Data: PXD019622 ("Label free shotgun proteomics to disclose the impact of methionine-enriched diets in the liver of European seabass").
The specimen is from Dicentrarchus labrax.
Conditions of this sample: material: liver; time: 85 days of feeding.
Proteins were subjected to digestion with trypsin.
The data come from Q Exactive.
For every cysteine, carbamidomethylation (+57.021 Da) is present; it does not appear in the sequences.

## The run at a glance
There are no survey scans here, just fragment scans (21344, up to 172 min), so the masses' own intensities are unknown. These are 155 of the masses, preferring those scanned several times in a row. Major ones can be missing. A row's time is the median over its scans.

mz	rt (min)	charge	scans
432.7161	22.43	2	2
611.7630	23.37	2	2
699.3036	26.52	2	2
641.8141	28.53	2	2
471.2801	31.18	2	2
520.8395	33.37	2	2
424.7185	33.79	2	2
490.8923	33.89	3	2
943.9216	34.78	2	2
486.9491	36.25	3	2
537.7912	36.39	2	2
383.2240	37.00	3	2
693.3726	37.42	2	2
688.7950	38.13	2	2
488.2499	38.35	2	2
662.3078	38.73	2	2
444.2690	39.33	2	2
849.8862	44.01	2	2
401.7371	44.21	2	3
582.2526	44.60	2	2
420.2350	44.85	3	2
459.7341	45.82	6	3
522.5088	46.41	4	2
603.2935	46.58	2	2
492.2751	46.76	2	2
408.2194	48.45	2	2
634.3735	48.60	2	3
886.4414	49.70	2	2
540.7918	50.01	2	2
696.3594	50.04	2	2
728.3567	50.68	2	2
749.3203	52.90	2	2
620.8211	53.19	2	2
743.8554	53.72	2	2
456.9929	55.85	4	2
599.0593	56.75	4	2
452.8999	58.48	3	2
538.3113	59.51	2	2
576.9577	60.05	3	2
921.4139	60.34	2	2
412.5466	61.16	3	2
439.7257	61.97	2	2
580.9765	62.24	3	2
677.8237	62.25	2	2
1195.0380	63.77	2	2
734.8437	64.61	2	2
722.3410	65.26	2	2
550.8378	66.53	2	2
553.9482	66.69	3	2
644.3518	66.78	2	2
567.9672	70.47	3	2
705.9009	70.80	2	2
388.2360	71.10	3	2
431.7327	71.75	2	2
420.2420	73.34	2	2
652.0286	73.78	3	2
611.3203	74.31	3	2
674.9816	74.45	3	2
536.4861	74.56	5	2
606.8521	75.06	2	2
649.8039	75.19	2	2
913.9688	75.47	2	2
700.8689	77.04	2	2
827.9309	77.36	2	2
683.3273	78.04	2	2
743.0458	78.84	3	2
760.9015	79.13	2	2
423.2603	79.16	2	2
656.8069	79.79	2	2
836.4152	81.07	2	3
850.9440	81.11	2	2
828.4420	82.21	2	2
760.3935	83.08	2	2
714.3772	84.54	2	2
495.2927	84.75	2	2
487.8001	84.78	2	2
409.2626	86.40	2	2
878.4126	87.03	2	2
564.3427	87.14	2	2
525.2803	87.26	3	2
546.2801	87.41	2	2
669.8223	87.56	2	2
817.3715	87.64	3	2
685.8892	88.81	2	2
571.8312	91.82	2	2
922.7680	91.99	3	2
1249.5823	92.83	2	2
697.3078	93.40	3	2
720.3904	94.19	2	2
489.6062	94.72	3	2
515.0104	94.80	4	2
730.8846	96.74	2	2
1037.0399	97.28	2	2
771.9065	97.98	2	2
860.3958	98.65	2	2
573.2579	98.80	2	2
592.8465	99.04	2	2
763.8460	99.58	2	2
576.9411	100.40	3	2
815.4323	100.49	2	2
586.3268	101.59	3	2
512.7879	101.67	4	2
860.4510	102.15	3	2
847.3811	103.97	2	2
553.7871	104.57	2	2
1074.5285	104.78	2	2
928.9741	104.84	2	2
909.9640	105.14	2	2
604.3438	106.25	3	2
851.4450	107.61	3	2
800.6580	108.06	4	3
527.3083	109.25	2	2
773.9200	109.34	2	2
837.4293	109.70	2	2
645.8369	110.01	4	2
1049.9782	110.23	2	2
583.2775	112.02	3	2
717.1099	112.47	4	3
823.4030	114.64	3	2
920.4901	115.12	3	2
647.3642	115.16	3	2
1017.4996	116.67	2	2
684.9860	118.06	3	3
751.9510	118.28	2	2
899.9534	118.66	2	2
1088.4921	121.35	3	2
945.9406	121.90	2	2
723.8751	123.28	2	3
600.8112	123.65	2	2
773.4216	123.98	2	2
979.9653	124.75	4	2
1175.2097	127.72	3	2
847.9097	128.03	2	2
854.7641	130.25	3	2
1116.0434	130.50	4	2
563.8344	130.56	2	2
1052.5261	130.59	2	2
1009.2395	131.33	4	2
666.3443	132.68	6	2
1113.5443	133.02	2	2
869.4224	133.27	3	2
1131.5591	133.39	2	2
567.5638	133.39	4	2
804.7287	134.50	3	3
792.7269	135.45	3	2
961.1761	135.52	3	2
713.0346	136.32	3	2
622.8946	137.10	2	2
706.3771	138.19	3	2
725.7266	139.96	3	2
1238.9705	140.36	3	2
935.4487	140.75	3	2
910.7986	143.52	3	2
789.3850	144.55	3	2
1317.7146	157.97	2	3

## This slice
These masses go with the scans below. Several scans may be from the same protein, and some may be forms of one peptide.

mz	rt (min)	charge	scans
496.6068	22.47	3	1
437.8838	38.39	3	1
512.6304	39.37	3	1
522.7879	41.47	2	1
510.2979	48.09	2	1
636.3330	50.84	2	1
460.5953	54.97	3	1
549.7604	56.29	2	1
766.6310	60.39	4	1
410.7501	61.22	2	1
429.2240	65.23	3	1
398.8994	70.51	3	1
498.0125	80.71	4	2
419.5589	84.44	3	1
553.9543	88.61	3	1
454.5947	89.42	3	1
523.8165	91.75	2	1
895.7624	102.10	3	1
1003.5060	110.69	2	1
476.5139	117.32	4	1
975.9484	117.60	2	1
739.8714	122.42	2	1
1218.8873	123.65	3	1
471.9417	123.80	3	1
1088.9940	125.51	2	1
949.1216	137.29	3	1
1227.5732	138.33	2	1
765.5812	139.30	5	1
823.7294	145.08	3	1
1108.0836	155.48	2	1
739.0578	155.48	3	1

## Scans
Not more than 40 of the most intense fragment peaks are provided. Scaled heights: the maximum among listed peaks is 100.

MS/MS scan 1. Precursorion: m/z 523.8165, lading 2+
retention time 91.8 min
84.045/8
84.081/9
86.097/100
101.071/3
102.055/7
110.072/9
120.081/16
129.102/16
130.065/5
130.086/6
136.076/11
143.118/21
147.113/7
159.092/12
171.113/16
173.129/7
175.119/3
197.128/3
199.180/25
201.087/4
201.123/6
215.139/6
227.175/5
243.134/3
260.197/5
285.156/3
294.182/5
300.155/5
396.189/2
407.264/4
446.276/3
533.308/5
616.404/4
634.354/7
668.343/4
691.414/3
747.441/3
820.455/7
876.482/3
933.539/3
Interpreted peaks: 147.113 = y1 +K, 294.182 = y2 +F, 407.264 = y3 +L, 691.414 = y6 +NGL, 820.455 = y7 +E, 933.539 = y8 +L, 227.175 = b2 +IL, 129.102 = y1-H2O, 130.086 = y1-NH3, 199.180 = a2, 143.118 = GL-CO internal, 171.113 = GL internal, 215.139 = LE-CO internal, 243.134 = LE internal, 285.156 = NGL internal, 84.045 = immonium E-H2O, 84.081 = immonium K-NH3, 86.097 = immonium L/I, 102.055 = immonium E, 120.081 = immonium F
Possible identities:
1. ILENGLLFK - 99%
From: Glycerol-3-phosphate dehydrogenase [NAD(+)] (LOC127367459, A0A8C4DM40)

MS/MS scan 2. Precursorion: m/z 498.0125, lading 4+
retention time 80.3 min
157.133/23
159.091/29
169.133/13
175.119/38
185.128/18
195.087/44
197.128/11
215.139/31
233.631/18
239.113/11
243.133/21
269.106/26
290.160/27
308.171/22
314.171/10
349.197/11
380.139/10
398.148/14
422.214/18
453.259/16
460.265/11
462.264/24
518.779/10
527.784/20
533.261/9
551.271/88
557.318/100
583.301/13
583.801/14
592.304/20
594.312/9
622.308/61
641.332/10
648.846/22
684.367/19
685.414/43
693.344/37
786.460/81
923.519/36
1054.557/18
Interpreted peaks: 175.119 = y1 +R, 460.265 = y3 +WV, 557.318 = y4 +P, 685.414 = y5 +K, 786.460 = y6 +T, 923.519 = y7 +H, 462.264 = y7++, 1054.557 = y8 +M, 527.784 = y8++, 592.304 = y9++ +E, 648.846 = y10++ +L, 684.367 = y11++ +A, 195.087 = b2 +HG, 308.171 = b3 +L, 551.271 = b5 +WG, 622.308 = b6 +A, 693.344 = b7 +A, 453.259 = y7-H2O++, 518.779 = y8-H2O++, 583.301 = y9-H2O++, 290.160 = b3-H2O, 533.261 = b5-H2O, 594.312 = a6, 157.133 = AL-CO internal, 185.128 = AL internal, 215.139 = LE-CO internal, 239.113 = HT internal, 243.133 = LE internal, 269.106 = MH internal, 314.171 = ALE internal, 380.139 = EMH-H2O internal, 398.148 = EMH internal, 159.091 = immonium W, 583.801 = y9-H2O++ 13C
Possible identities:
1. HGLWGAALEMHTKPWVR - 99%
From: Hcy-binding domain-containing protein (A0A8C4NYQ9)

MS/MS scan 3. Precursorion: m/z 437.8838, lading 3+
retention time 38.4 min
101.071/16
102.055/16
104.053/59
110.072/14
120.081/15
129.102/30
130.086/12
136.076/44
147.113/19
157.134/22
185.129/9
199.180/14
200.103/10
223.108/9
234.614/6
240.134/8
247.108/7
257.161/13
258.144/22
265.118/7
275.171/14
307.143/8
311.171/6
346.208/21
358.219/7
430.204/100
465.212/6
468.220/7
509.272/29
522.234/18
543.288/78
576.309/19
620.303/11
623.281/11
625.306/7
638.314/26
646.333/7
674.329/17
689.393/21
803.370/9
Interpreted peaks: 147.113 = y1 +K, 275.171 = y2 +Q, 346.208 = y3 +A, 509.272 = y4 +Y, 638.314 = y5 +E, 430.204 = b4, 543.288 = b5 +L, 674.329 = b6 +M, 803.370 = b7 +E, 129.102 = y1-H2O, 130.086 = y1-NH3, 257.161 = y2-H2O, 258.144 = y2-NH3, 620.303 = y5-H2O, 646.333 = a6, 200.103 = AQ internal, 101.071 = immonium Q, 102.055 = immonium E, 104.053 = immonium M, 136.076 = immonium Y
Possible identities:
1. GRTDLMEYAQK - 99%
From: Argininosuccinate synthase (ASS, A0A162BRL2)

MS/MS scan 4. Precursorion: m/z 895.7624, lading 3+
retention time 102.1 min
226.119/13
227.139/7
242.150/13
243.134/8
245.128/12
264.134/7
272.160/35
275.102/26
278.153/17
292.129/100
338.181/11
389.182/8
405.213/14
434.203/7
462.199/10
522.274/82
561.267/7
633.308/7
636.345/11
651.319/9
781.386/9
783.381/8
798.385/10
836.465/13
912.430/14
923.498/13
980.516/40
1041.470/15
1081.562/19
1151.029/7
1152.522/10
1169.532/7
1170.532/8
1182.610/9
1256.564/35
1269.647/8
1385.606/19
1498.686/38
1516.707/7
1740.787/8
Interpreted peaks: 338.181 = y2 +YR, 636.345 = y5 +NAI, 836.465 = y7 +SL, 923.498 = y8 +S, 980.516 = y9 +G, 1081.562 = y10 +T, 1182.610 = y11 +T, 1269.647 = y12 +S, 1516.707 = y14 +SC, 242.150 = b3 +AVA, 781.386 = b7, 1498.686 = y14-H2O, 389.182 = QYP internal
Possible identities:
1. AVAFTQYPQYSCSTTGSSLNAIYR - 90%
From: Ferrochelatase (fech, A0A8P4KBL2)
Probably mixed in: YQLESQENFEPFMK [z=2] - 278.153 = y2, 292.129 = b2, 405.213 = b3, 522.274 = y4, 651.319 = y5, 798.385 = y6, 912.430 = y7, 1041.470 = y8, 1169.532 = y9, 1256.564 = y10, 1385.606 = y11

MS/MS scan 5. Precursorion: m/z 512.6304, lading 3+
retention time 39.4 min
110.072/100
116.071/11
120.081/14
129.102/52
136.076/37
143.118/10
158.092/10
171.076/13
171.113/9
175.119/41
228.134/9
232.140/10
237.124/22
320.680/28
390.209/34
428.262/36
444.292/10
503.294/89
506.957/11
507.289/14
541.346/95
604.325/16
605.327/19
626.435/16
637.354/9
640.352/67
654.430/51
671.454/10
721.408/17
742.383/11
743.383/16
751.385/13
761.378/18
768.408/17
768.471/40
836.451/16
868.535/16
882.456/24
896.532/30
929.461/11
Interpreted peaks: 175.119 = y1 +R, 390.209 = y3 +NT, 503.294 = y4 +L, 640.352 = y5 +H, 320.680 = y5++, 768.408 = y6 +Q, 882.456 = y7 +N, 428.262 = b4, 541.346 = b5 +L, 654.430 = b6 +L, 768.471 = b7 +N, 896.532 = b8 +Q, 158.092 = y1-NH3, 751.385 = y6-NH3, 626.435 = a6, 868.535 = a8, 506.957 = parent-NH3+++, 228.134 = LN internal, 110.072 = immonium H, 507.289 = parent-NH3+++ 13C
Possible identities:
1. RALSLLNQHLNTR - 99%
From: Eukaryotic translation elongation factor 1 gamma (eef1g, A0A8C4F435)

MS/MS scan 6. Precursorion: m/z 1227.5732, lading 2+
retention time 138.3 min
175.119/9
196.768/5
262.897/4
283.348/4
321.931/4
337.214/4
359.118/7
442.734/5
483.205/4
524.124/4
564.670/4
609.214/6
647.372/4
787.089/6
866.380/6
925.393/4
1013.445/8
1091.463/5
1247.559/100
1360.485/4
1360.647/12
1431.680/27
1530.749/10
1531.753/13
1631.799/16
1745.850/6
Interpreted peaks: 175.119 = y1 +R, 866.380 = y6, 1013.445 = y7 +F, 1247.559 = y9 +PH, 1360.647 = y10 +I, 1431.680 = y11 +A, 1530.749 = y12 +V, 1631.799 = y13 +T, 609.214 = b5, 359.118 = NED internal, 1531.753 = y12 13C
Possible identities:
1. YSNEDTLTVAIPHFWENFDR - 90%
From: Eukaryotic translation elongation factor 1 gamma (eef1g, A0A8C4F435)

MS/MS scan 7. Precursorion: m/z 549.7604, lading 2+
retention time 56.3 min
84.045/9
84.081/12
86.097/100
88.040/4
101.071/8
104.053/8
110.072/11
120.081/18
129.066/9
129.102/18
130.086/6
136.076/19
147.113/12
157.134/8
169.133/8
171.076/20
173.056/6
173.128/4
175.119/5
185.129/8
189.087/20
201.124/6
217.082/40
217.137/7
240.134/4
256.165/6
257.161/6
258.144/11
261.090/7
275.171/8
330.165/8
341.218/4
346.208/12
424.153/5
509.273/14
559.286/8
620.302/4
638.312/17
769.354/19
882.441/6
Relative to scan 3, this peptide measures about 213.12 Da lighter. Recurring here: scan 3's y1, y2, y3, y4 and y5. Shifted by that mass: scan 3's b4 to 217.082 (b2 here), b5 to 330.165 (b3 here).
Interpreted peaks: 147.113 = y1 +K, 275.171 = y2 +Q, 346.208 = y3 +A, 509.273 = y4 +Y, 638.312 = y5 +E, 769.354 = y6 +M, 882.441 = y7 +L, 217.082 = b2 +TD, 330.165 = b3 +L, 129.102 = y1-H2O, 130.086 = y1-NH3, 257.161 = y2-H2O, 258.144 = y2-NH3, 620.302 = y5-H2O, 189.087 = a2, 261.090 = ME internal, 424.153 = MEY internal, 84.045 = immonium E-H2O, 84.081 = immonium K-NH3, 86.097 = immonium L/I, 88.040 = immonium D, 101.071 = immonium Q, 104.053 = immonium M, 136.076 = immonium Y
Possible identities:
1. TDLMEYAQK - 99%
From: Argininosuccinate synthase (ASS, A0A162BRL2)

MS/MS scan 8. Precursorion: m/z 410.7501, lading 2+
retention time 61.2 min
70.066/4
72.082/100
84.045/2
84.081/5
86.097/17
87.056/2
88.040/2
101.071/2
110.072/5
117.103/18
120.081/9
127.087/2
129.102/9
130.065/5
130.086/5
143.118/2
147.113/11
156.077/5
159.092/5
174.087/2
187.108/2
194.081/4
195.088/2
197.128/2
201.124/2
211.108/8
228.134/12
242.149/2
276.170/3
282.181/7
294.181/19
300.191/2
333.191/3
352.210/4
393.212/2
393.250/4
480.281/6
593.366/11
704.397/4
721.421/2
Interpreted peaks: 147.113 = y1 +K, 294.181 = y2 +F, 393.250 = y3 +V, 480.281 = y4 +S, 593.366 = y5 +L, 721.421 = y6 +Q, 228.134 = b2 +VQ, 129.102 = y1-H2O, 130.086 = y1-NH3, 276.170 = y2-H2O, 704.397 = y6-NH3, 352.210 = y6-H2O++, 211.108 = b2-NH3, 187.108 = SV internal, 201.124 = LS internal, 242.149 = QL internal, 282.181 = LSV-H2O internal, 300.191 = LSV internal, 72.082 = immonium V, 84.045 = immonium Q-NH3, 84.081 = immonium K-NH3, 86.097 = immonium L/I, 101.071 = immonium Q, 120.081 = immonium F
Possible identities:
1. VQLSVFK - 99%
From: Argininosuccinate synthase (ASS, A0A162BRL2)

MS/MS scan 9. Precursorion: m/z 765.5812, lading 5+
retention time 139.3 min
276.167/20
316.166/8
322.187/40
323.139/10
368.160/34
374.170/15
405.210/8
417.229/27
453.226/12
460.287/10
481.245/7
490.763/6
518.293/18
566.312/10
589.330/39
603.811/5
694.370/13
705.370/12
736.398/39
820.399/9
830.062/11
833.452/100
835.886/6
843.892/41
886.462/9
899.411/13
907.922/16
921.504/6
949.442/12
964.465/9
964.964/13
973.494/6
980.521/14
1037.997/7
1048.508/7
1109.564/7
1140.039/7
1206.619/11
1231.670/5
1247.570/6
Interpreted peaks: 276.167 = y2 +TR, 405.210 = y3 +E, 518.293 = y4 +L, 589.330 = y5 +A, 736.398 = y6 +F, 833.452 = y7 +P, 417.229 = y7++, 980.521 = y8 +F, 490.763 = y8++, 1109.564 = y9 +E, 1206.619 = y10 +P, 603.811 = y10++, 322.187 = b3 +AHL, 453.226 = b4 +M, 566.312 = b5 +I, 694.370 = b6 +Q, 316.166 = PFA internal, 374.170 = PEF internal
Possible identities:
1. AHLMIQPLGFHTPECNHTGYLSLPEFPFALETR - 90%
From: a variant or close relative of Hcy-binding domain-containing protein (A0A8C4NYQ9)

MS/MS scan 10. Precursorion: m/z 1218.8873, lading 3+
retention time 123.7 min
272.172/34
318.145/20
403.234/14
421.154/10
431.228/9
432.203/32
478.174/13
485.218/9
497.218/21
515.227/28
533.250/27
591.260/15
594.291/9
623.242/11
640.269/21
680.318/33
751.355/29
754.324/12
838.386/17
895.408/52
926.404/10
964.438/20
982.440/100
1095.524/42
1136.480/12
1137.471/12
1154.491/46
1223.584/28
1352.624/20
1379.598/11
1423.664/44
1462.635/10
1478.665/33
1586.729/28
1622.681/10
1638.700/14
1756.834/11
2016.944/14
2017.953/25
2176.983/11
Interpreted peaks: no assignments
Possible identities: no reliable match

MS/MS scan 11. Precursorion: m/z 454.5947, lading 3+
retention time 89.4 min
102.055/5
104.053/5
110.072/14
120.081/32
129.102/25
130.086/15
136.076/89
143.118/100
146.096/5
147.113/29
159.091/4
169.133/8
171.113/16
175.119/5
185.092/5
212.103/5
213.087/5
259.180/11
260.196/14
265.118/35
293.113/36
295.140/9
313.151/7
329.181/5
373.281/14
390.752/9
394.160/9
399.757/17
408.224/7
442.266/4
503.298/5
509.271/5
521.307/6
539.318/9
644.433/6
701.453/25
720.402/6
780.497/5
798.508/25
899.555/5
Interpreted peaks: 147.113 = y1 +K, 260.196 = y2 +L, 373.281 = y3 +L, 644.433 = y6 +GTI, 701.453 = y7 +G, 798.508 = y8 +P, 399.757 = y8++, 899.555 = y9 +T, 171.113 = b2 +GI, 129.102 = y1-H2O, 130.086 = y1-NH3, 780.497 = y8-H2O, 390.752 = y8-H2O++, 143.118 = a2, 212.103 = PGG internal, 265.118 = YE-CO internal, 293.113 = YE internal, 313.151 = TPGG internal, 329.181 = GGTI internal, 394.160 = YET internal, 539.318 = PGGTIL internal, 102.055 = immonium E, 136.076 = immonium Y
Possible identities:
1. GIYETPGGTILLK - 99%
From: Argininosuccinate synthase (ASS, A0A162BRL2)

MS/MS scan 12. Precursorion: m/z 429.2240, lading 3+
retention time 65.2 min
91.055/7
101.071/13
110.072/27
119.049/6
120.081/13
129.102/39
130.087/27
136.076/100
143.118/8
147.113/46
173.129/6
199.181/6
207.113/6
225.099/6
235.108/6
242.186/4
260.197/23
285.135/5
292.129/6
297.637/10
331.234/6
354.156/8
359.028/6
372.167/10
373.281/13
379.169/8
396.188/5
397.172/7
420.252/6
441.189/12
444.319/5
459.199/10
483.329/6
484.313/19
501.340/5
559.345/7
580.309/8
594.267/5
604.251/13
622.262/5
Interpreted peaks: 147.113 = y1 +K, 260.197 = y2 +L, 373.281 = y3 +L, 501.340 = y4 +Q, 235.108 = b2 +SF, 372.167 = b3 +H, 459.199 = b4 +S, 622.262 = b5 +Y, 129.102 = y1-H2O, 130.087 = y1-NH3, 242.186 = y2-H2O, 483.329 = y4-H2O, 484.313 = y4-NH3, 354.156 = b3-H2O, 441.189 = b4-H2O, 604.251 = b5-H2O, 207.113 = a2, 594.267 = a5, 225.099 = HS internal, 285.135 = FH internal, 292.129 = YQ internal, 101.071 = immonium Q, 110.072 = immonium H, 120.081 = immonium F, 136.076 = immonium Y
Possible identities:
1. SFHSYYQLLK - 99%
From: Unconventional myosin-Id (A0A8C4ICI5)

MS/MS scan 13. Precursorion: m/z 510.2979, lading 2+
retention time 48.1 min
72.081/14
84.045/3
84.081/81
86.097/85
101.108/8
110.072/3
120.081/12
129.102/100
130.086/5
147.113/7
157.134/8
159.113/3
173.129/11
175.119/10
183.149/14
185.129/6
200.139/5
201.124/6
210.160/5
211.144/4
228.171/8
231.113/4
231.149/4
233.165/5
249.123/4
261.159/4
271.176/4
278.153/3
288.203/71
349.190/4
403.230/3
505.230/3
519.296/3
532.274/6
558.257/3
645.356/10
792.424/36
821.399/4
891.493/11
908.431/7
Interpreted peaks: 175.119 = y1 +R, 288.203 = y2 +L, 403.230 = y3 +D, 532.274 = y4 +E, 645.356 = y5 +I, 792.424 = y6 +F, 891.493 = y7 +V, 228.171 = b2 +KV, 271.176 = y2-NH3, 210.160 = b2-H2O, 211.144 = b2-NH3, 101.108 = a1, 233.165 = FI-CO internal, 261.159 = FI internal, 505.230 = FIED internal, 72.081 = immonium V, 84.045 = immonium E-H2O, 84.081 = immonium K-NH3, 86.097 = immonium L/I, 120.081 = immonium F
Possible identities:
1. KVFIEDLR - 99%
From: Argininosuccinate synthase (ASS, A0A162BRL2)

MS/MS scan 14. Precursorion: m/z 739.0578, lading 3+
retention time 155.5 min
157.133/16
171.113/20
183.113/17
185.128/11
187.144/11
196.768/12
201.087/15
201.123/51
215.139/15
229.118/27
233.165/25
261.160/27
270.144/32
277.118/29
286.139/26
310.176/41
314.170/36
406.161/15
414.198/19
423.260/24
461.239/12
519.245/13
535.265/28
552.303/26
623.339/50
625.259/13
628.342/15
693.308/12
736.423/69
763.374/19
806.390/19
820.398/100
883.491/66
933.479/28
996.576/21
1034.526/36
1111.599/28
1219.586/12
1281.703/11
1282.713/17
Interpreted peaks: 310.176 = y2 +YK, 423.260 = y3 +L, 552.303 = y4 +E, 623.339 = y5 +A, 736.423 = y6 +L, 883.491 = y7 +F, 996.576 = y8 +I, 1111.599 = y9 +D, 1281.703 = y11 +GL, 693.308 = b6, 806.390 = b7 +L, 1219.586 = b11, 270.144 = b3-H2O, 286.139 = GLD internal, 314.170 = LAE internal, 406.161 = FEE internal, 414.198 = QGLD internal, 461.239 = FLAE internal, 519.245 = LFEE internal, 1282.713 = y11 13C
Possible identities:
1. SSLFEELQGLDIFLAELYK - 98%
From: 5'-nucleotidase, cytosolic IIb (nt5c2b, A0A8C4IGP8)

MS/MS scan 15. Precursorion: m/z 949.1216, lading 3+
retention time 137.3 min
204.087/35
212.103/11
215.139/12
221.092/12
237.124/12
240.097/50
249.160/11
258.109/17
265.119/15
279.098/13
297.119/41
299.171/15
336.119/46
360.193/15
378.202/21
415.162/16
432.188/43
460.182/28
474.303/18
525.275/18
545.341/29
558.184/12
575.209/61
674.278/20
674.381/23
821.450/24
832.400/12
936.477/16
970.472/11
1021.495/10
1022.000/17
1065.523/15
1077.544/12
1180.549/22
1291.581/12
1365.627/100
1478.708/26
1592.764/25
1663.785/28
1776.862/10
Interpreted peaks: 474.303 = y4, 545.341 = y5 +A, 674.381 = y6 +E, 821.450 = y7 +F, 936.477 = y8 +D, 1065.523 = y9 +E, 1180.549 = y10 +D, 1365.627 = y12 +GQ, 1478.708 = y13 +I, 1592.764 = y14 +N, 1663.785 = y15 +A, 832.400 = y15++, 1776.862 = y16 +L, 970.472 = y17++ +Y, 1077.544 = y19++ +IT, 258.109 = b2 +EQ, 1291.581 = y11-NH3, 240.097 = b2-H2O, 297.119 = b3-H2O, 460.182 = b4-H2O, 575.209 = b5-H2O, 674.278 = b6-H2O, 215.139 = IT internal, 221.092 = GY internal, 237.124 = TY-CO internal, 265.119 = TY internal, 279.098 = YD internal, 299.171 = LAN internal, 336.119 = GYD internal, 360.193 = ITY-H2O internal, 378.202 = ITY internal
Possible identities:
1. EQGYDVITYLANIGQDEDFEAAQKK - 99%
From: Argininosuccinate synthase (ASS, A0A162BRL2)

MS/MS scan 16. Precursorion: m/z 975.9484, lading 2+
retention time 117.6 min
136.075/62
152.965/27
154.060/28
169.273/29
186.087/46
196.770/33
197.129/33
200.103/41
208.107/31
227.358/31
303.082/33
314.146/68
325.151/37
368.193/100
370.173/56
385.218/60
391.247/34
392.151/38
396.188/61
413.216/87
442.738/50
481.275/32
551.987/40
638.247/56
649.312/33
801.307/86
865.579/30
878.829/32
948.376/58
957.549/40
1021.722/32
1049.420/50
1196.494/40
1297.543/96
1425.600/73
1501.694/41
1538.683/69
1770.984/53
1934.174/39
Interpreted peaks: 638.247 = y5, 801.307 = y6 +Y, 948.376 = y7 +F, 1049.420 = y8 +T, 1196.494 = y9 +F, 1297.543 = y10 +T, 1425.600 = y11 +Q, 1538.683 = y12 +L, 200.103 = b3 +AGA, 314.146 = b4 +N, 413.216 = b5 +V, 396.188 = b5-NH3, 385.218 = a5, 186.087 = AN internal, 136.075 = immonium Y
Possible identities:
1. AGANVLQTFTFYCSEDK - 99%
From: Hcy-binding domain-containing protein (A0A8C4NYQ9)

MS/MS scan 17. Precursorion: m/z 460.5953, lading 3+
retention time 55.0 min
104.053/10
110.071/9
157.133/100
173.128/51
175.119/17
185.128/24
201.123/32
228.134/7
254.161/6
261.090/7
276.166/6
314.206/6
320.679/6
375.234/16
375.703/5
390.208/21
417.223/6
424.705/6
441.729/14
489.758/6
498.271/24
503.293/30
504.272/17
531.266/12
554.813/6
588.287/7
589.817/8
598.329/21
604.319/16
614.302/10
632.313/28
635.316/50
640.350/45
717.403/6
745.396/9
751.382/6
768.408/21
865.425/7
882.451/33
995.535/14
Relative to scan 5, the neutral mass is about 156.11 Da lighter. Shared peaks include that scan's y1, y3, y4, y5, y5++, y6 and y7.
Interpreted peaks: 175.119 = y1 +R, 276.166 = y2 +T, 390.208 = y3 +N, 503.293 = y4 +L, 640.350 = y5 +H, 320.679 = y5++, 768.408 = y6 +Q, 882.451 = y7 +N, 441.729 = y7++, 995.535 = y8 +L, 498.271 = y8++, 554.813 = y9++ +L, 598.329 = y10++ +S, 185.128 = b2 +AL, 751.382 = y6-NH3, 375.703 = y6-H2O++, 865.425 = y7-NH3, 489.758 = y8-NH3++, 589.817 = y10-NH3++, 157.133 = a2, 173.128 = LS-CO internal, 201.123 = LS internal, 228.134 = LN internal, 314.206 = LSL internal, 110.071 = immonium H
Possible identities:
1. ALSLLNQHLNTR - 99%
From: Eukaryotic translation elongation factor 1 gamma (eef1g, A0A8C4F435)
Probably mixed in: RPYNTLMELSR [z=3] - 254.161 = b2, 375.234 = y3, 417.223 = b3, 531.266 = b4, 632.313 = b5, 635.316 = y5, 745.396 = b6

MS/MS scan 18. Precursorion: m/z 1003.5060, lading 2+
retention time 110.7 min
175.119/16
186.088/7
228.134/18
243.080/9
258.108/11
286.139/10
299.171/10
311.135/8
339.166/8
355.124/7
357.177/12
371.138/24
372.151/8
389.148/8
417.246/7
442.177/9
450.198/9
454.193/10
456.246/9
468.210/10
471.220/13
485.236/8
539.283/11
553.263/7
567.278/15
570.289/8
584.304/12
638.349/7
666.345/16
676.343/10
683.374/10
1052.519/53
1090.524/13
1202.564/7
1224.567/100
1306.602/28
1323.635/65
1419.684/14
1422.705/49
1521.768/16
Interpreted peaks: 175.119 = y1 +R, 417.246 = y3 +LE, 676.343 = y5 +MQ, 1052.519 = y9, 1224.567 = y11 +GD, 1323.635 = y12 +V, 1422.705 = y13 +V, 1521.768 = y14 +V, 228.134 = b2 +LN, 299.171 = b3 +A, 485.236 = b5 +GE, 584.304 = b6 +V, 683.374 = b7 +V, 1306.602 = y12-NH3, 339.166 = b4-NH3, 468.210 = b5-NH3, 567.278 = b6-NH3, 666.345 = b7-NH3, 186.088 = NA internal, 258.108 = AGE internal, 286.139 = GEV internal, 357.177 = AGEV internal, 372.151 = NAGE internal
Possible identities:
1. LNAGEVVVGDGGYVMQLER - 98%
From: Hcy-binding domain-containing protein (A0A8C4NYQ9)

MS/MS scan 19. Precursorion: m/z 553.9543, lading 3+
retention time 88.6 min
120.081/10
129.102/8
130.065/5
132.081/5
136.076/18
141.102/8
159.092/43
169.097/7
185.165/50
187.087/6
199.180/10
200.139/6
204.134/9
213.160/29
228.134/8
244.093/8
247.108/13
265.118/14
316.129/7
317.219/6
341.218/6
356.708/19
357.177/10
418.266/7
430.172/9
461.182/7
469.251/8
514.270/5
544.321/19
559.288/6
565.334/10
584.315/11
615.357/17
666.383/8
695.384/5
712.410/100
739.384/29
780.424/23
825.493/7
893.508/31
Interpreted peaks: 544.321 = y5, 615.357 = y6 +A, 712.410 = y7 +P, 356.708 = y7++, 825.493 = y8 +L, 129.102 = y1-H2O, 695.384 = y7-NH3, 461.182 = b3-H2O, 265.118 = a2, 141.102 = PA-CO internal, 169.097 = PA internal, 200.139 = NL-CO internal, 228.134 = NL internal, 244.093 = EN internal, 316.129 = WE internal, 341.218 = NLL internal, 357.177 = ENL internal, 430.172 = WEN internal, 469.251 = PASGR internal, 136.076 = immonium Y, 159.092 = immonium W
Possible identities:
1. EYWENLLPASGRPK - 90%
From: Hcy-binding domain-containing protein (A0A8C4NYQ9)
Probably mixed in: VLINTFTIGK [z=2] - 204.134 = y2, 213.160 = b2, 317.219 = y3, 418.266 = y4, 565.334 = y5, 666.383 = y6, 780.424 = y7, 893.508 = y8

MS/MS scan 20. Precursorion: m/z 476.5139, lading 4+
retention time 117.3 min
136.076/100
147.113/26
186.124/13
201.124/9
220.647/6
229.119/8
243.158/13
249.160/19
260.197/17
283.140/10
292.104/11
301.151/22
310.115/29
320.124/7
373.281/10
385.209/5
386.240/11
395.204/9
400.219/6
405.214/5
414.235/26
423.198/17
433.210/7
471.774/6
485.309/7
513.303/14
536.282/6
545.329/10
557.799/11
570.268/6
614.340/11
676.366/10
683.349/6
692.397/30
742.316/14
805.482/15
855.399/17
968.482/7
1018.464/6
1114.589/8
Interpreted peaks: 147.113 = y1 +K, 260.197 = y2 +L, 373.281 = y3 +I, 545.329 = y5 +GD, 692.397 = y6 +F, 805.482 = y7 +I, 471.774 = y8++ +H, 1114.589 = y10 +GD, 557.799 = y10++, 614.340 = y11++ +I, 186.124 = b2 +GK, 301.151 = b3 +D, 414.235 = b4 +I, 513.303 = b5 +V, 676.366 = b6 +Y, 283.140 = b3-H2O, 386.240 = a4, 485.309 = a5, 201.124 = DI-CO internal, 229.119 = DI internal, 310.115 = GDH internal, 320.124 = FGD internal, 423.198 = IGDH internal, 433.210 = IFGD internal, 136.076 = immonium Y
Possible identities:
1. GKDIVYIGDHIFGDILK - 99%
From: 5'-nucleotidase, cytosolic IIb (nt5c2b, A0A8C4IGP8)

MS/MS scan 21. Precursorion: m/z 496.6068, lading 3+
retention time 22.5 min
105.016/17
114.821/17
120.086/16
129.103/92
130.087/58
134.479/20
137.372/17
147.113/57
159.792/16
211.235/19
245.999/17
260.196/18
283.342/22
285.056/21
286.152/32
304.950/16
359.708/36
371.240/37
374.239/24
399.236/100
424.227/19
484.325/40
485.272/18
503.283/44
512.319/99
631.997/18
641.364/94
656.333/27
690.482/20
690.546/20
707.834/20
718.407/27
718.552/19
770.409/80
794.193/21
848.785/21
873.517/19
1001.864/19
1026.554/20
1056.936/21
Interpreted peaks: 147.113 = y1 +K, 260.196 = y2 +L, 374.239 = y3 +N, 503.283 = y4 +E, 718.407 = y6 +SK, 359.708 = y6++, 424.227 = y7++ +E, 286.152 = b2 +RE, 399.236 = b3 +I, 512.319 = b4 +I, 641.364 = b5 +E, 770.409 = b6 +E, 129.103 = y1-H2O, 130.087 = y1-NH3, 485.272 = y4-H2O, 371.240 = a3, 484.325 = a4
Possible identities:
1. REIIEESKENLK - 99%
From: HTH La-type RNA-binding domain-containing protein (larp1, A0A8C4F0T7)

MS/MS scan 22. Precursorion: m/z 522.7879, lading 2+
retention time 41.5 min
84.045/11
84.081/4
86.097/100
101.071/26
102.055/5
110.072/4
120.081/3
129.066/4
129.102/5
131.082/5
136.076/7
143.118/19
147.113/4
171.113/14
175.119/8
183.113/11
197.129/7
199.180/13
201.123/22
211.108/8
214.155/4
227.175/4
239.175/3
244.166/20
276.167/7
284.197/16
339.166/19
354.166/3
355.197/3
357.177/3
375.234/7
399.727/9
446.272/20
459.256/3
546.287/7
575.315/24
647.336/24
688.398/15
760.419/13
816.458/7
Interpreted peaks: 175.119 = y1 +R, 276.167 = y2 +T, 375.234 = y3 +V, 446.272 = y4 +A, 575.315 = y5 +E, 688.398 = y6 +I, 816.458 = y7 +Q, 357.177 = b3 +EVQ, 399.727 = y7-H2O++, 211.108 = b2-H2O, 339.166 = b3-H2O, 102.055 = a1, 201.123 = a2, 143.118 = AV-CO internal, 171.113 = AV internal, 84.045 = immonium E-H2O, 86.097 = immonium L/I, 101.071 = immonium Q
Possible identities:
1. EVQIEAVTR - 99%
From: HTH La-type RNA-binding domain-containing protein (larp1, A0A8C4F0T7)

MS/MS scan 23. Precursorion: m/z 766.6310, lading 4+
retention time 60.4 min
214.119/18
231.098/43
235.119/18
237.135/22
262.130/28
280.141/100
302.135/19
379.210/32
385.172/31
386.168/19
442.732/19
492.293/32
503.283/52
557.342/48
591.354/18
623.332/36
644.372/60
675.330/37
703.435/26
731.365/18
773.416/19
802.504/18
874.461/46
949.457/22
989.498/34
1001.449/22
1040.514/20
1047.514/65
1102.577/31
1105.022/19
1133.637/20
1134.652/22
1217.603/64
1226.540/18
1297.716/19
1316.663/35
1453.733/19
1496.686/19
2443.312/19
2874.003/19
Interpreted peaks: 557.342 = y5, 644.372 = y6 +S, 773.416 = y7 +E, 874.461 = y8 +T, 989.498 = y9 +D, 1102.577 = y10 +I, 1217.603 = y11 +D, 1316.663 = y12 +V, 1453.733 = y13 +H, 280.141 = b3 +AAH, 379.210 = b4 +V, 492.293 = b5 +L, 623.332 = b6 +M, 262.130 = b3-H2O, 231.098 = TE internal, 235.119 = PH internal, 237.135 = HV internal
Possible identities:
1. AAHVLMPHESTVEHAHVDIDTESPLATR - 90%
From: 5'-nucleotidase, cytosolic IIb (nt5c2b, A0A8C4IGP8)

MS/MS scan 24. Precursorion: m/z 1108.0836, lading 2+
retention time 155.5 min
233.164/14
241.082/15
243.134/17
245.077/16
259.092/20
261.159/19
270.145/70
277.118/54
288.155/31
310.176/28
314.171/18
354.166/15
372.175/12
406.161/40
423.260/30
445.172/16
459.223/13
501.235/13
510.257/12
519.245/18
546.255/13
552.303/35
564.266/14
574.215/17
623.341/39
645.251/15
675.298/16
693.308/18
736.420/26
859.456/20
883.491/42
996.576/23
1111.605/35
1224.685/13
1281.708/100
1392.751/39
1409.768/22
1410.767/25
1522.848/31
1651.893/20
The same neutral mass as scan 14, at another charge and at about the same time. Recurring here: scan 14's y3, y4, y5, y6, y7, y8, y9 and y11.
Interpreted peaks: 310.176 = y2 +YK, 423.260 = y3 +L, 552.303 = y4 +E, 623.341 = y5 +A, 736.420 = y6 +L, 883.491 = y7 +F, 996.576 = y8 +I, 1111.605 = y9 +D, 1224.685 = y10 +L, 1281.708 = y11 +G, 1409.768 = y12 +Q, 1522.848 = y13 +L, 1651.893 = y14 +E, 288.155 = b3 +SSL, 564.266 = b5 +FE, 693.308 = b6 +E, 1392.751 = y12-NH3, 270.145 = b3-H2O, 546.255 = b5-H2O, 675.298 = b6-H2O, 233.164 = LF-CO internal, 241.082 = EE-H2O internal, 243.134 = EL internal, 259.092 = EE internal, 261.159 = LF internal, 277.118 = FE internal, 314.171 = LAE internal, 354.166 = EEL-H2O internal, 372.175 = EEL internal, 406.161 = FEE internal, 519.245 = LFEE internal, 1410.767 = y12 13C
Possible identities:
1. SSLFEELQGLDIFLAELYK - 99%
From: 5'-nucleotidase, cytosolic IIb (nt5c2b, A0A8C4IGP8)

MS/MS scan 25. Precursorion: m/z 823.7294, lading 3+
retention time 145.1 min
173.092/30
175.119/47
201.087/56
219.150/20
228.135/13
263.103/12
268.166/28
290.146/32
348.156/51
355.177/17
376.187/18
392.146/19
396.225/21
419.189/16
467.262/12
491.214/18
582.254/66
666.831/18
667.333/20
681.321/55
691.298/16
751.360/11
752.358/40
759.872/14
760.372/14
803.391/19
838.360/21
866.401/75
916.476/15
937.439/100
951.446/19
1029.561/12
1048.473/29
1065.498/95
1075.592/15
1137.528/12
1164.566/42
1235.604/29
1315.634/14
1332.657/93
Interpreted peaks: 175.119 = y1 +R, 290.146 = y2 +D, 419.189 = y3 +E, 582.254 = y4 +Y, 681.321 = y5 +V, 752.358 = y6 +A, 866.401 = y7 +N, 937.439 = y8 +A, 1065.498 = y9 +Q, 1164.566 = y10 +V, 1235.604 = y11 +A, 1332.657 = y12 +P, 666.831 = y12++, 759.872 = y13++ +W, 201.087 = b2 +AE, 348.156 = b3 +F, 691.298 = b6 +VED, 838.360 = b7 +F, 951.446 = b8 +I, 1137.528 = b9 +W, 1048.473 = y9-NH3, 1315.634 = y12-NH3, 751.360 = y13-NH3++, 173.092 = a2, 228.135 = VQ internal, 263.103 = DF internal, 268.166 = PAV internal, 355.177 = WPA internal, 376.187 = EFV internal, 392.146 = EDF internal, 396.225 = PAVQ internal, 467.262 = PAVQA internal, 491.214 = FVED internal, 667.333 = y12++ 13C, 760.372 = y13++ 13C
Possible identities:
1. AEFVEDFIWPAVQANAVYEDR - 99%
From: Argininosuccinate synthase (ASS, A0A162BRL2)

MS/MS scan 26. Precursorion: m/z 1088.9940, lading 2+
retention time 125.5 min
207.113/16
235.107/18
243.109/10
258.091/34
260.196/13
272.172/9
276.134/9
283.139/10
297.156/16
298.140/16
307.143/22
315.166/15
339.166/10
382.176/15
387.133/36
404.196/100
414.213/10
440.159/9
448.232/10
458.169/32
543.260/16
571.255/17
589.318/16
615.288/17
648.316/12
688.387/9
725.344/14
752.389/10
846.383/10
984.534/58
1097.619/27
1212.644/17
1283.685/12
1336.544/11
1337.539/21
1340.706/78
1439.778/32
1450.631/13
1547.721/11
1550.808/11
Interpreted peaks: 307.143 = y2 +CK, 404.196 = y3 +P, 648.316 = y5 +MI, 1336.544 = y11, 315.166 = b3 +SVQ, 615.288 = b5 +NW, 297.156 = b3-H2O, 298.140 = b3-NH3, 414.213 = NWL internal
Possible identities:
1. SVQNWLLGEEEEDMIPCK - 90%
From: Paired amphipathic helix protein Sin3b (sin3b, A0A8P4KIN0)
Probably mixed in: AYFTQQVGADLPAQVEAELK [z=2] - 235.107 = b2, 260.196 = y2, 382.176 = b3, 589.318 = y5, 688.387 = y6, 984.534 = y9, 1097.619 = y10, 1212.644 = y11, 1283.685 = y12, 1340.706 = y13, 1439.778 = y14

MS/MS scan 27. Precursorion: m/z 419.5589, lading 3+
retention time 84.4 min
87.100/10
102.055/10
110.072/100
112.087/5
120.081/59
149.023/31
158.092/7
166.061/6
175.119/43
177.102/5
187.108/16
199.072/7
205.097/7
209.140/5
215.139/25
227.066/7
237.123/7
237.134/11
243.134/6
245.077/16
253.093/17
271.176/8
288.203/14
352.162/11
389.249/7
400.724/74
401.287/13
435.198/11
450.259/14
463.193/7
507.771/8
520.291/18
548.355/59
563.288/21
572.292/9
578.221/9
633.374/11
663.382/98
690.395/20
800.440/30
Interpreted peaks: 175.119 = y1 +R, 288.203 = y2 +L, 401.287 = y3 +L, 548.355 = y4 +F, 663.382 = y5 +D, 800.440 = y6 +H, 400.724 = y6++, 450.259 = y7++ +V, 507.771 = y8++ +D, 572.292 = y9++ +E, 243.134 = b2 +LE, 158.092 = y1-NH3, 271.176 = y2-NH3, 563.288 = y9-H2O++, 215.139 = a2, 209.140 = VH-CO internal, 227.066 = ED-H2O internal, 237.134 = VH internal, 245.077 = ED internal, 253.093 = HD internal, 352.162 = DVH internal, 102.055 = immonium E, 110.072 = immonium H, 112.087 = immonium R-NH3, 120.081 = immonium F
Possible identities:
1. LEDVHDFLLR - 99%
From: Ferrochelatase (fech, A0A8P4KBL2)

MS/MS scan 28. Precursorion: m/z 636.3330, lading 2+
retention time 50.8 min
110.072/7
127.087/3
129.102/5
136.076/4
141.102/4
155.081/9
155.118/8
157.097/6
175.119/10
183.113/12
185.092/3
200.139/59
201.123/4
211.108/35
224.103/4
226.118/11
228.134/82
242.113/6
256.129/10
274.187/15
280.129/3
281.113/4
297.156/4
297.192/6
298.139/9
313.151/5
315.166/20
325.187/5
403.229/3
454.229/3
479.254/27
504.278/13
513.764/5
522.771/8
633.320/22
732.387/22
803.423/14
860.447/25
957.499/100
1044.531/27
Interpreted peaks: 175.119 = y1 +R, 274.187 = y2 +V, 403.229 = y3 +E, 504.278 = y4 +T, 633.320 = y5 +E, 732.387 = y6 +V, 803.423 = y7 +A, 860.447 = y8 +G, 957.499 = y9 +P, 479.254 = y9++, 1044.531 = y10 +S, 522.771 = y10++, 228.134 = b2 +NL, 315.166 = b3 +S, 513.764 = y10-H2O++, 211.108 = b2-NH3, 297.156 = b3-H2O, 298.139 = b3-NH3, 200.139 = a2, 127.087 = PG-CO internal, 155.081 = PG internal, 157.097 = SP-CO internal, 183.113 = LS-H2O internal, 185.092 = SP internal, 201.123 = LS internal, 224.103 = SPG-H2O internal, 226.118 = PGA internal, 242.113 = SPG internal, 313.151 = SPGA internal, 325.187 = PGAV internal, 454.229 = PGAVE internal
Possible identities:
1. NLSPGAVETEVR - 99%
From: Coatomer subunit alpha (copa, A0A8C4DT67)

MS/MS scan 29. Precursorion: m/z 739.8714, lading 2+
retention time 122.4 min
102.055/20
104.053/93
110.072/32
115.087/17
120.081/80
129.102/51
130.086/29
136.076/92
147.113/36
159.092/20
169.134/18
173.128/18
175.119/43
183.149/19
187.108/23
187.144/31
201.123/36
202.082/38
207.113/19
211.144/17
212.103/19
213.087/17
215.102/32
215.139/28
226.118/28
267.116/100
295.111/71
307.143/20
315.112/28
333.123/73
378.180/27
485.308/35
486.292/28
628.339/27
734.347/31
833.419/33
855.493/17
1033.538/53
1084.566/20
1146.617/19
Interpreted peaks: 147.113 = y1 +K, 307.143 = y2 +C, 378.180 = y3 +A, 734.347 = y6 +ENL, 833.419 = y7 +V, 1033.538 = y9 +SL, 1146.617 = y10 +I, 202.082 = b2 +NS, 333.123 = b3 +M, 129.102 = y1-H2O, 130.086 = y1-NH3, 315.112 = b3-H2O, 102.055 = immonium E, 104.053 = immonium M
Possible identities:
1. NSMISLVENLACK - 99%
From: Unconventional myosin-Id (A0A8C4ICI5)

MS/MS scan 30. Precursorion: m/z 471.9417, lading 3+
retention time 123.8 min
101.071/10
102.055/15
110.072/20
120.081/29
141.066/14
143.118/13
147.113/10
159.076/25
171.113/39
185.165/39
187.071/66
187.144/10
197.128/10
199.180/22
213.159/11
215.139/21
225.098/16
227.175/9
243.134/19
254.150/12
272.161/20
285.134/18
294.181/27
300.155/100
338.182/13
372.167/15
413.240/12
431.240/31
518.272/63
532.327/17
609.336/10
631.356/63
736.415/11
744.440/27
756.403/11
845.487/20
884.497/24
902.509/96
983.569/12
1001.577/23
Interpreted peaks: 147.113 = y1 +K, 294.181 = y2 +F, 431.240 = y3 +H, 518.272 = y4 +S, 631.356 = y5 +L, 744.440 = y6 +L, 845.487 = y7 +T, 902.509 = y8 +G, 1001.577 = y9 +V, 171.113 = b2 +IG, 300.155 = b3 +E, 413.240 = b4 +L, 983.569 = b10, 884.497 = y8-H2O, 143.118 = a2, 272.161 = a3, 141.066 = GT-H2O internal, 159.076 = GT internal, 185.165 = LV-CO internal, 187.071 = GE internal, 187.144 = TL-CO internal, 197.128 = TL-H2O internal, 199.180 = LL-CO internal, 213.159 = LV internal, 215.139 = TL internal, 225.098 = SH internal, 227.175 = LL internal, 243.134 = EL internal, 285.134 = HF internal, 338.182 = LSH internal, 372.167 = SHF internal, 102.055 = immonium E, 110.072 = immonium H, 120.081 = immonium F
Possible identities:
1. IGELVGTLLSHFK - 99%
From: Unconventional myosin-Id (A0A8C4ICI5)

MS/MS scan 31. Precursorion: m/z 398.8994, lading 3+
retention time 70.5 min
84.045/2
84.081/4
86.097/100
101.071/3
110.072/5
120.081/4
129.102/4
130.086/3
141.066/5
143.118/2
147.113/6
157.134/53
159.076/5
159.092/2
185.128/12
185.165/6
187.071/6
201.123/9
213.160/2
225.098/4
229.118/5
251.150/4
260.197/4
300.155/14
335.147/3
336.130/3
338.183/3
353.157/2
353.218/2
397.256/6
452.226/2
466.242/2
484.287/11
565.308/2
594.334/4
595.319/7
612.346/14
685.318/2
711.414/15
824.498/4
Interpreted peaks: 147.113 = y1 +K, 260.197 = y2 +L, 397.256 = y3 +H, 484.287 = y4 +S, 612.346 = y5 +Q, 824.498 = y7 +LV, 185.128 = b2 +AL, 129.102 = y1-H2O, 130.086 = y1-NH3, 594.334 = y5-H2O, 595.319 = y5-NH3, 157.134 = a2, 159.076 = AD-CO internal, 185.165 = LV-CO internal, 187.071 = AD internal, 201.123 = DL-CO internal, 213.160 = LV internal, 225.098 = SH internal, 229.118 = DL internal, 251.150 = HL internal, 300.155 = LAD internal, 335.147 = QSH-H2O internal, 338.183 = SHL internal, 353.157 = QSH internal, 452.226 = VQSH internal, 466.242 = QSHL internal, 84.045 = immonium Q-NH3, 84.081 = immonium K-NH3, 86.097 = immonium L/I, 101.071 = immonium Q, 110.072 = immonium H
Possible identities:
1. ALADLVQSHLK - 99%
From: Ferrochelatase (fech, A0A8P4KBL2)

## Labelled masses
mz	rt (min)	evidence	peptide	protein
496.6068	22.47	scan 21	REIIEESKENLK	larp1
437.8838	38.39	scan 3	GRTDLMEYAQK	ASS
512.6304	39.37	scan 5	RALSLLNQHLNTR	eef1g
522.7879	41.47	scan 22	EVQIEAVTR	larp1
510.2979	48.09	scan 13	KVFIEDLR	ASS
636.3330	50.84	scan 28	NLSPGAVETEVR	copa
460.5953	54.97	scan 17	ALSLLNQHLNTR	eef1g
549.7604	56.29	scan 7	TDLMEYAQK	ASS
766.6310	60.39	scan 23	AAHVLMPHESTVEHAHVDIDTESPLATR	nt5c2b
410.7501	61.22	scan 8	VQLSVFK	ASS
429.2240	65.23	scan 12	SFHSYYQLLK	Unconventional myosin-Id (A0A8C4ICI5)
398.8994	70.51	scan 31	ALADLVQSHLK	fech
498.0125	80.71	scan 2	HGLWGAALEMHTKPWVR	Hcy-binding domain-containing protein (A0A8C4NYQ9)
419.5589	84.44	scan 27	LEDVHDFLLR	fech
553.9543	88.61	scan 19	EYWENLLPASGRPK	Hcy-binding domain-containing protein (A0A8C4NYQ9)
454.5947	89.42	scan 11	GIYETPGGTILLK	ASS
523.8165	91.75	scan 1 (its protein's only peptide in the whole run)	ILENGLLFK	Glycerol-3-phosphate dehydrogenase [NAD(+)] (A0A8C4DM40) (rests on one peptide)
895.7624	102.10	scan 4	AVAFTQYPQYSCSTTGSSLNAIYR	fech
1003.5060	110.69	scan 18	LNAGEVVVGDGGYVMQLER	Hcy-binding domain-containing protein (A0A8C4NYQ9)
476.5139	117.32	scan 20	GKDIVYIGDHIFGDILK	nt5c2b
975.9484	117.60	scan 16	AGANVLQTFTFYCSEDK	Hcy-binding domain-containing protein (A0A8C4NYQ9)
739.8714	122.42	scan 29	NSMISLVENLACK	Unconventional myosin-Id (A0A8C4ICI5)
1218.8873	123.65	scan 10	not assigned	-
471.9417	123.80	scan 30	IGELVGTLLSHFK	Unconventional myosin-Id (A0A8C4ICI5)
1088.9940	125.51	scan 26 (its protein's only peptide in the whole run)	SVQNWLLGEEEEDMIPCK	sin3b (rests on one peptide)
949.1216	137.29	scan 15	EQGYDVITYLANIGQDEDFEAAQKK	ASS
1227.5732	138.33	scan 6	YSNEDTLTVAIPHFWENFDR	eef1g
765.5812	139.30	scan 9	AHLMIQPLGFHTPECNHTGYLSLPEFPFALETR	a variant or close relative of Hcy-binding domain-containing protein (A0A8C4NYQ9)
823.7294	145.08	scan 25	AEFVEDFIWPAVQANAVYEDR	ASS
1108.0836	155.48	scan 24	SSLFEELQGLDIFLAELYK	nt5c2b
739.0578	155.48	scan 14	SSLFEELQGLDIFLAELYK	nt5c2b

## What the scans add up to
- Scans 2, 9, 16, 18 and 19: 5 peptides of Hcy-binding domain-containing protein (A0A8C4NYQ9) or of its close relatives.
- Scans 3, 7, 8, 11, 13, 15 and 25: 7 peptides of Argininosuccinate synthase (ASS, A0A162BRL2). These scans cover residues 26-50, 58-86, 156-166, 280-292 and 349-355 of its 413 residues.
- Scans 4, 27 and 31: 3 peptides of Ferrochelatase (fech, A0A8P4KBL2). These scans cover residues 79-88, 182-205 and 377-387 of its 421 residues.
- Scans 5, 6 and 17: 3 peptides of Eukaryotic translation elongation factor 1 gamma (eef1g, A0A8C4F435). These scans cover residues 137-149 and 300-319 of its 440 residues.
- Scans 12, 29 and 30: 3 peptides of Unconventional myosin-Id (A0A8C4ICI5). These scans cover residues 200-209, 570-582 and 940-952 of its 979 residues.
- Scans 14, 20, 23 and 24: 3 peptides of 5'-nucleotidase, cytosolic IIb (nt5c2b, A0A8C4IGP8). These scans cover residues 360-376, 403-421 and 496-523 of its 595 residues.
- Scans 21 and 22: 2 peptides of HTH La-type RNA-binding domain-containing protein (larp1, A0A8C4F0T7). These scans cover residues 181-189 and 224-235 of its 1117 residues.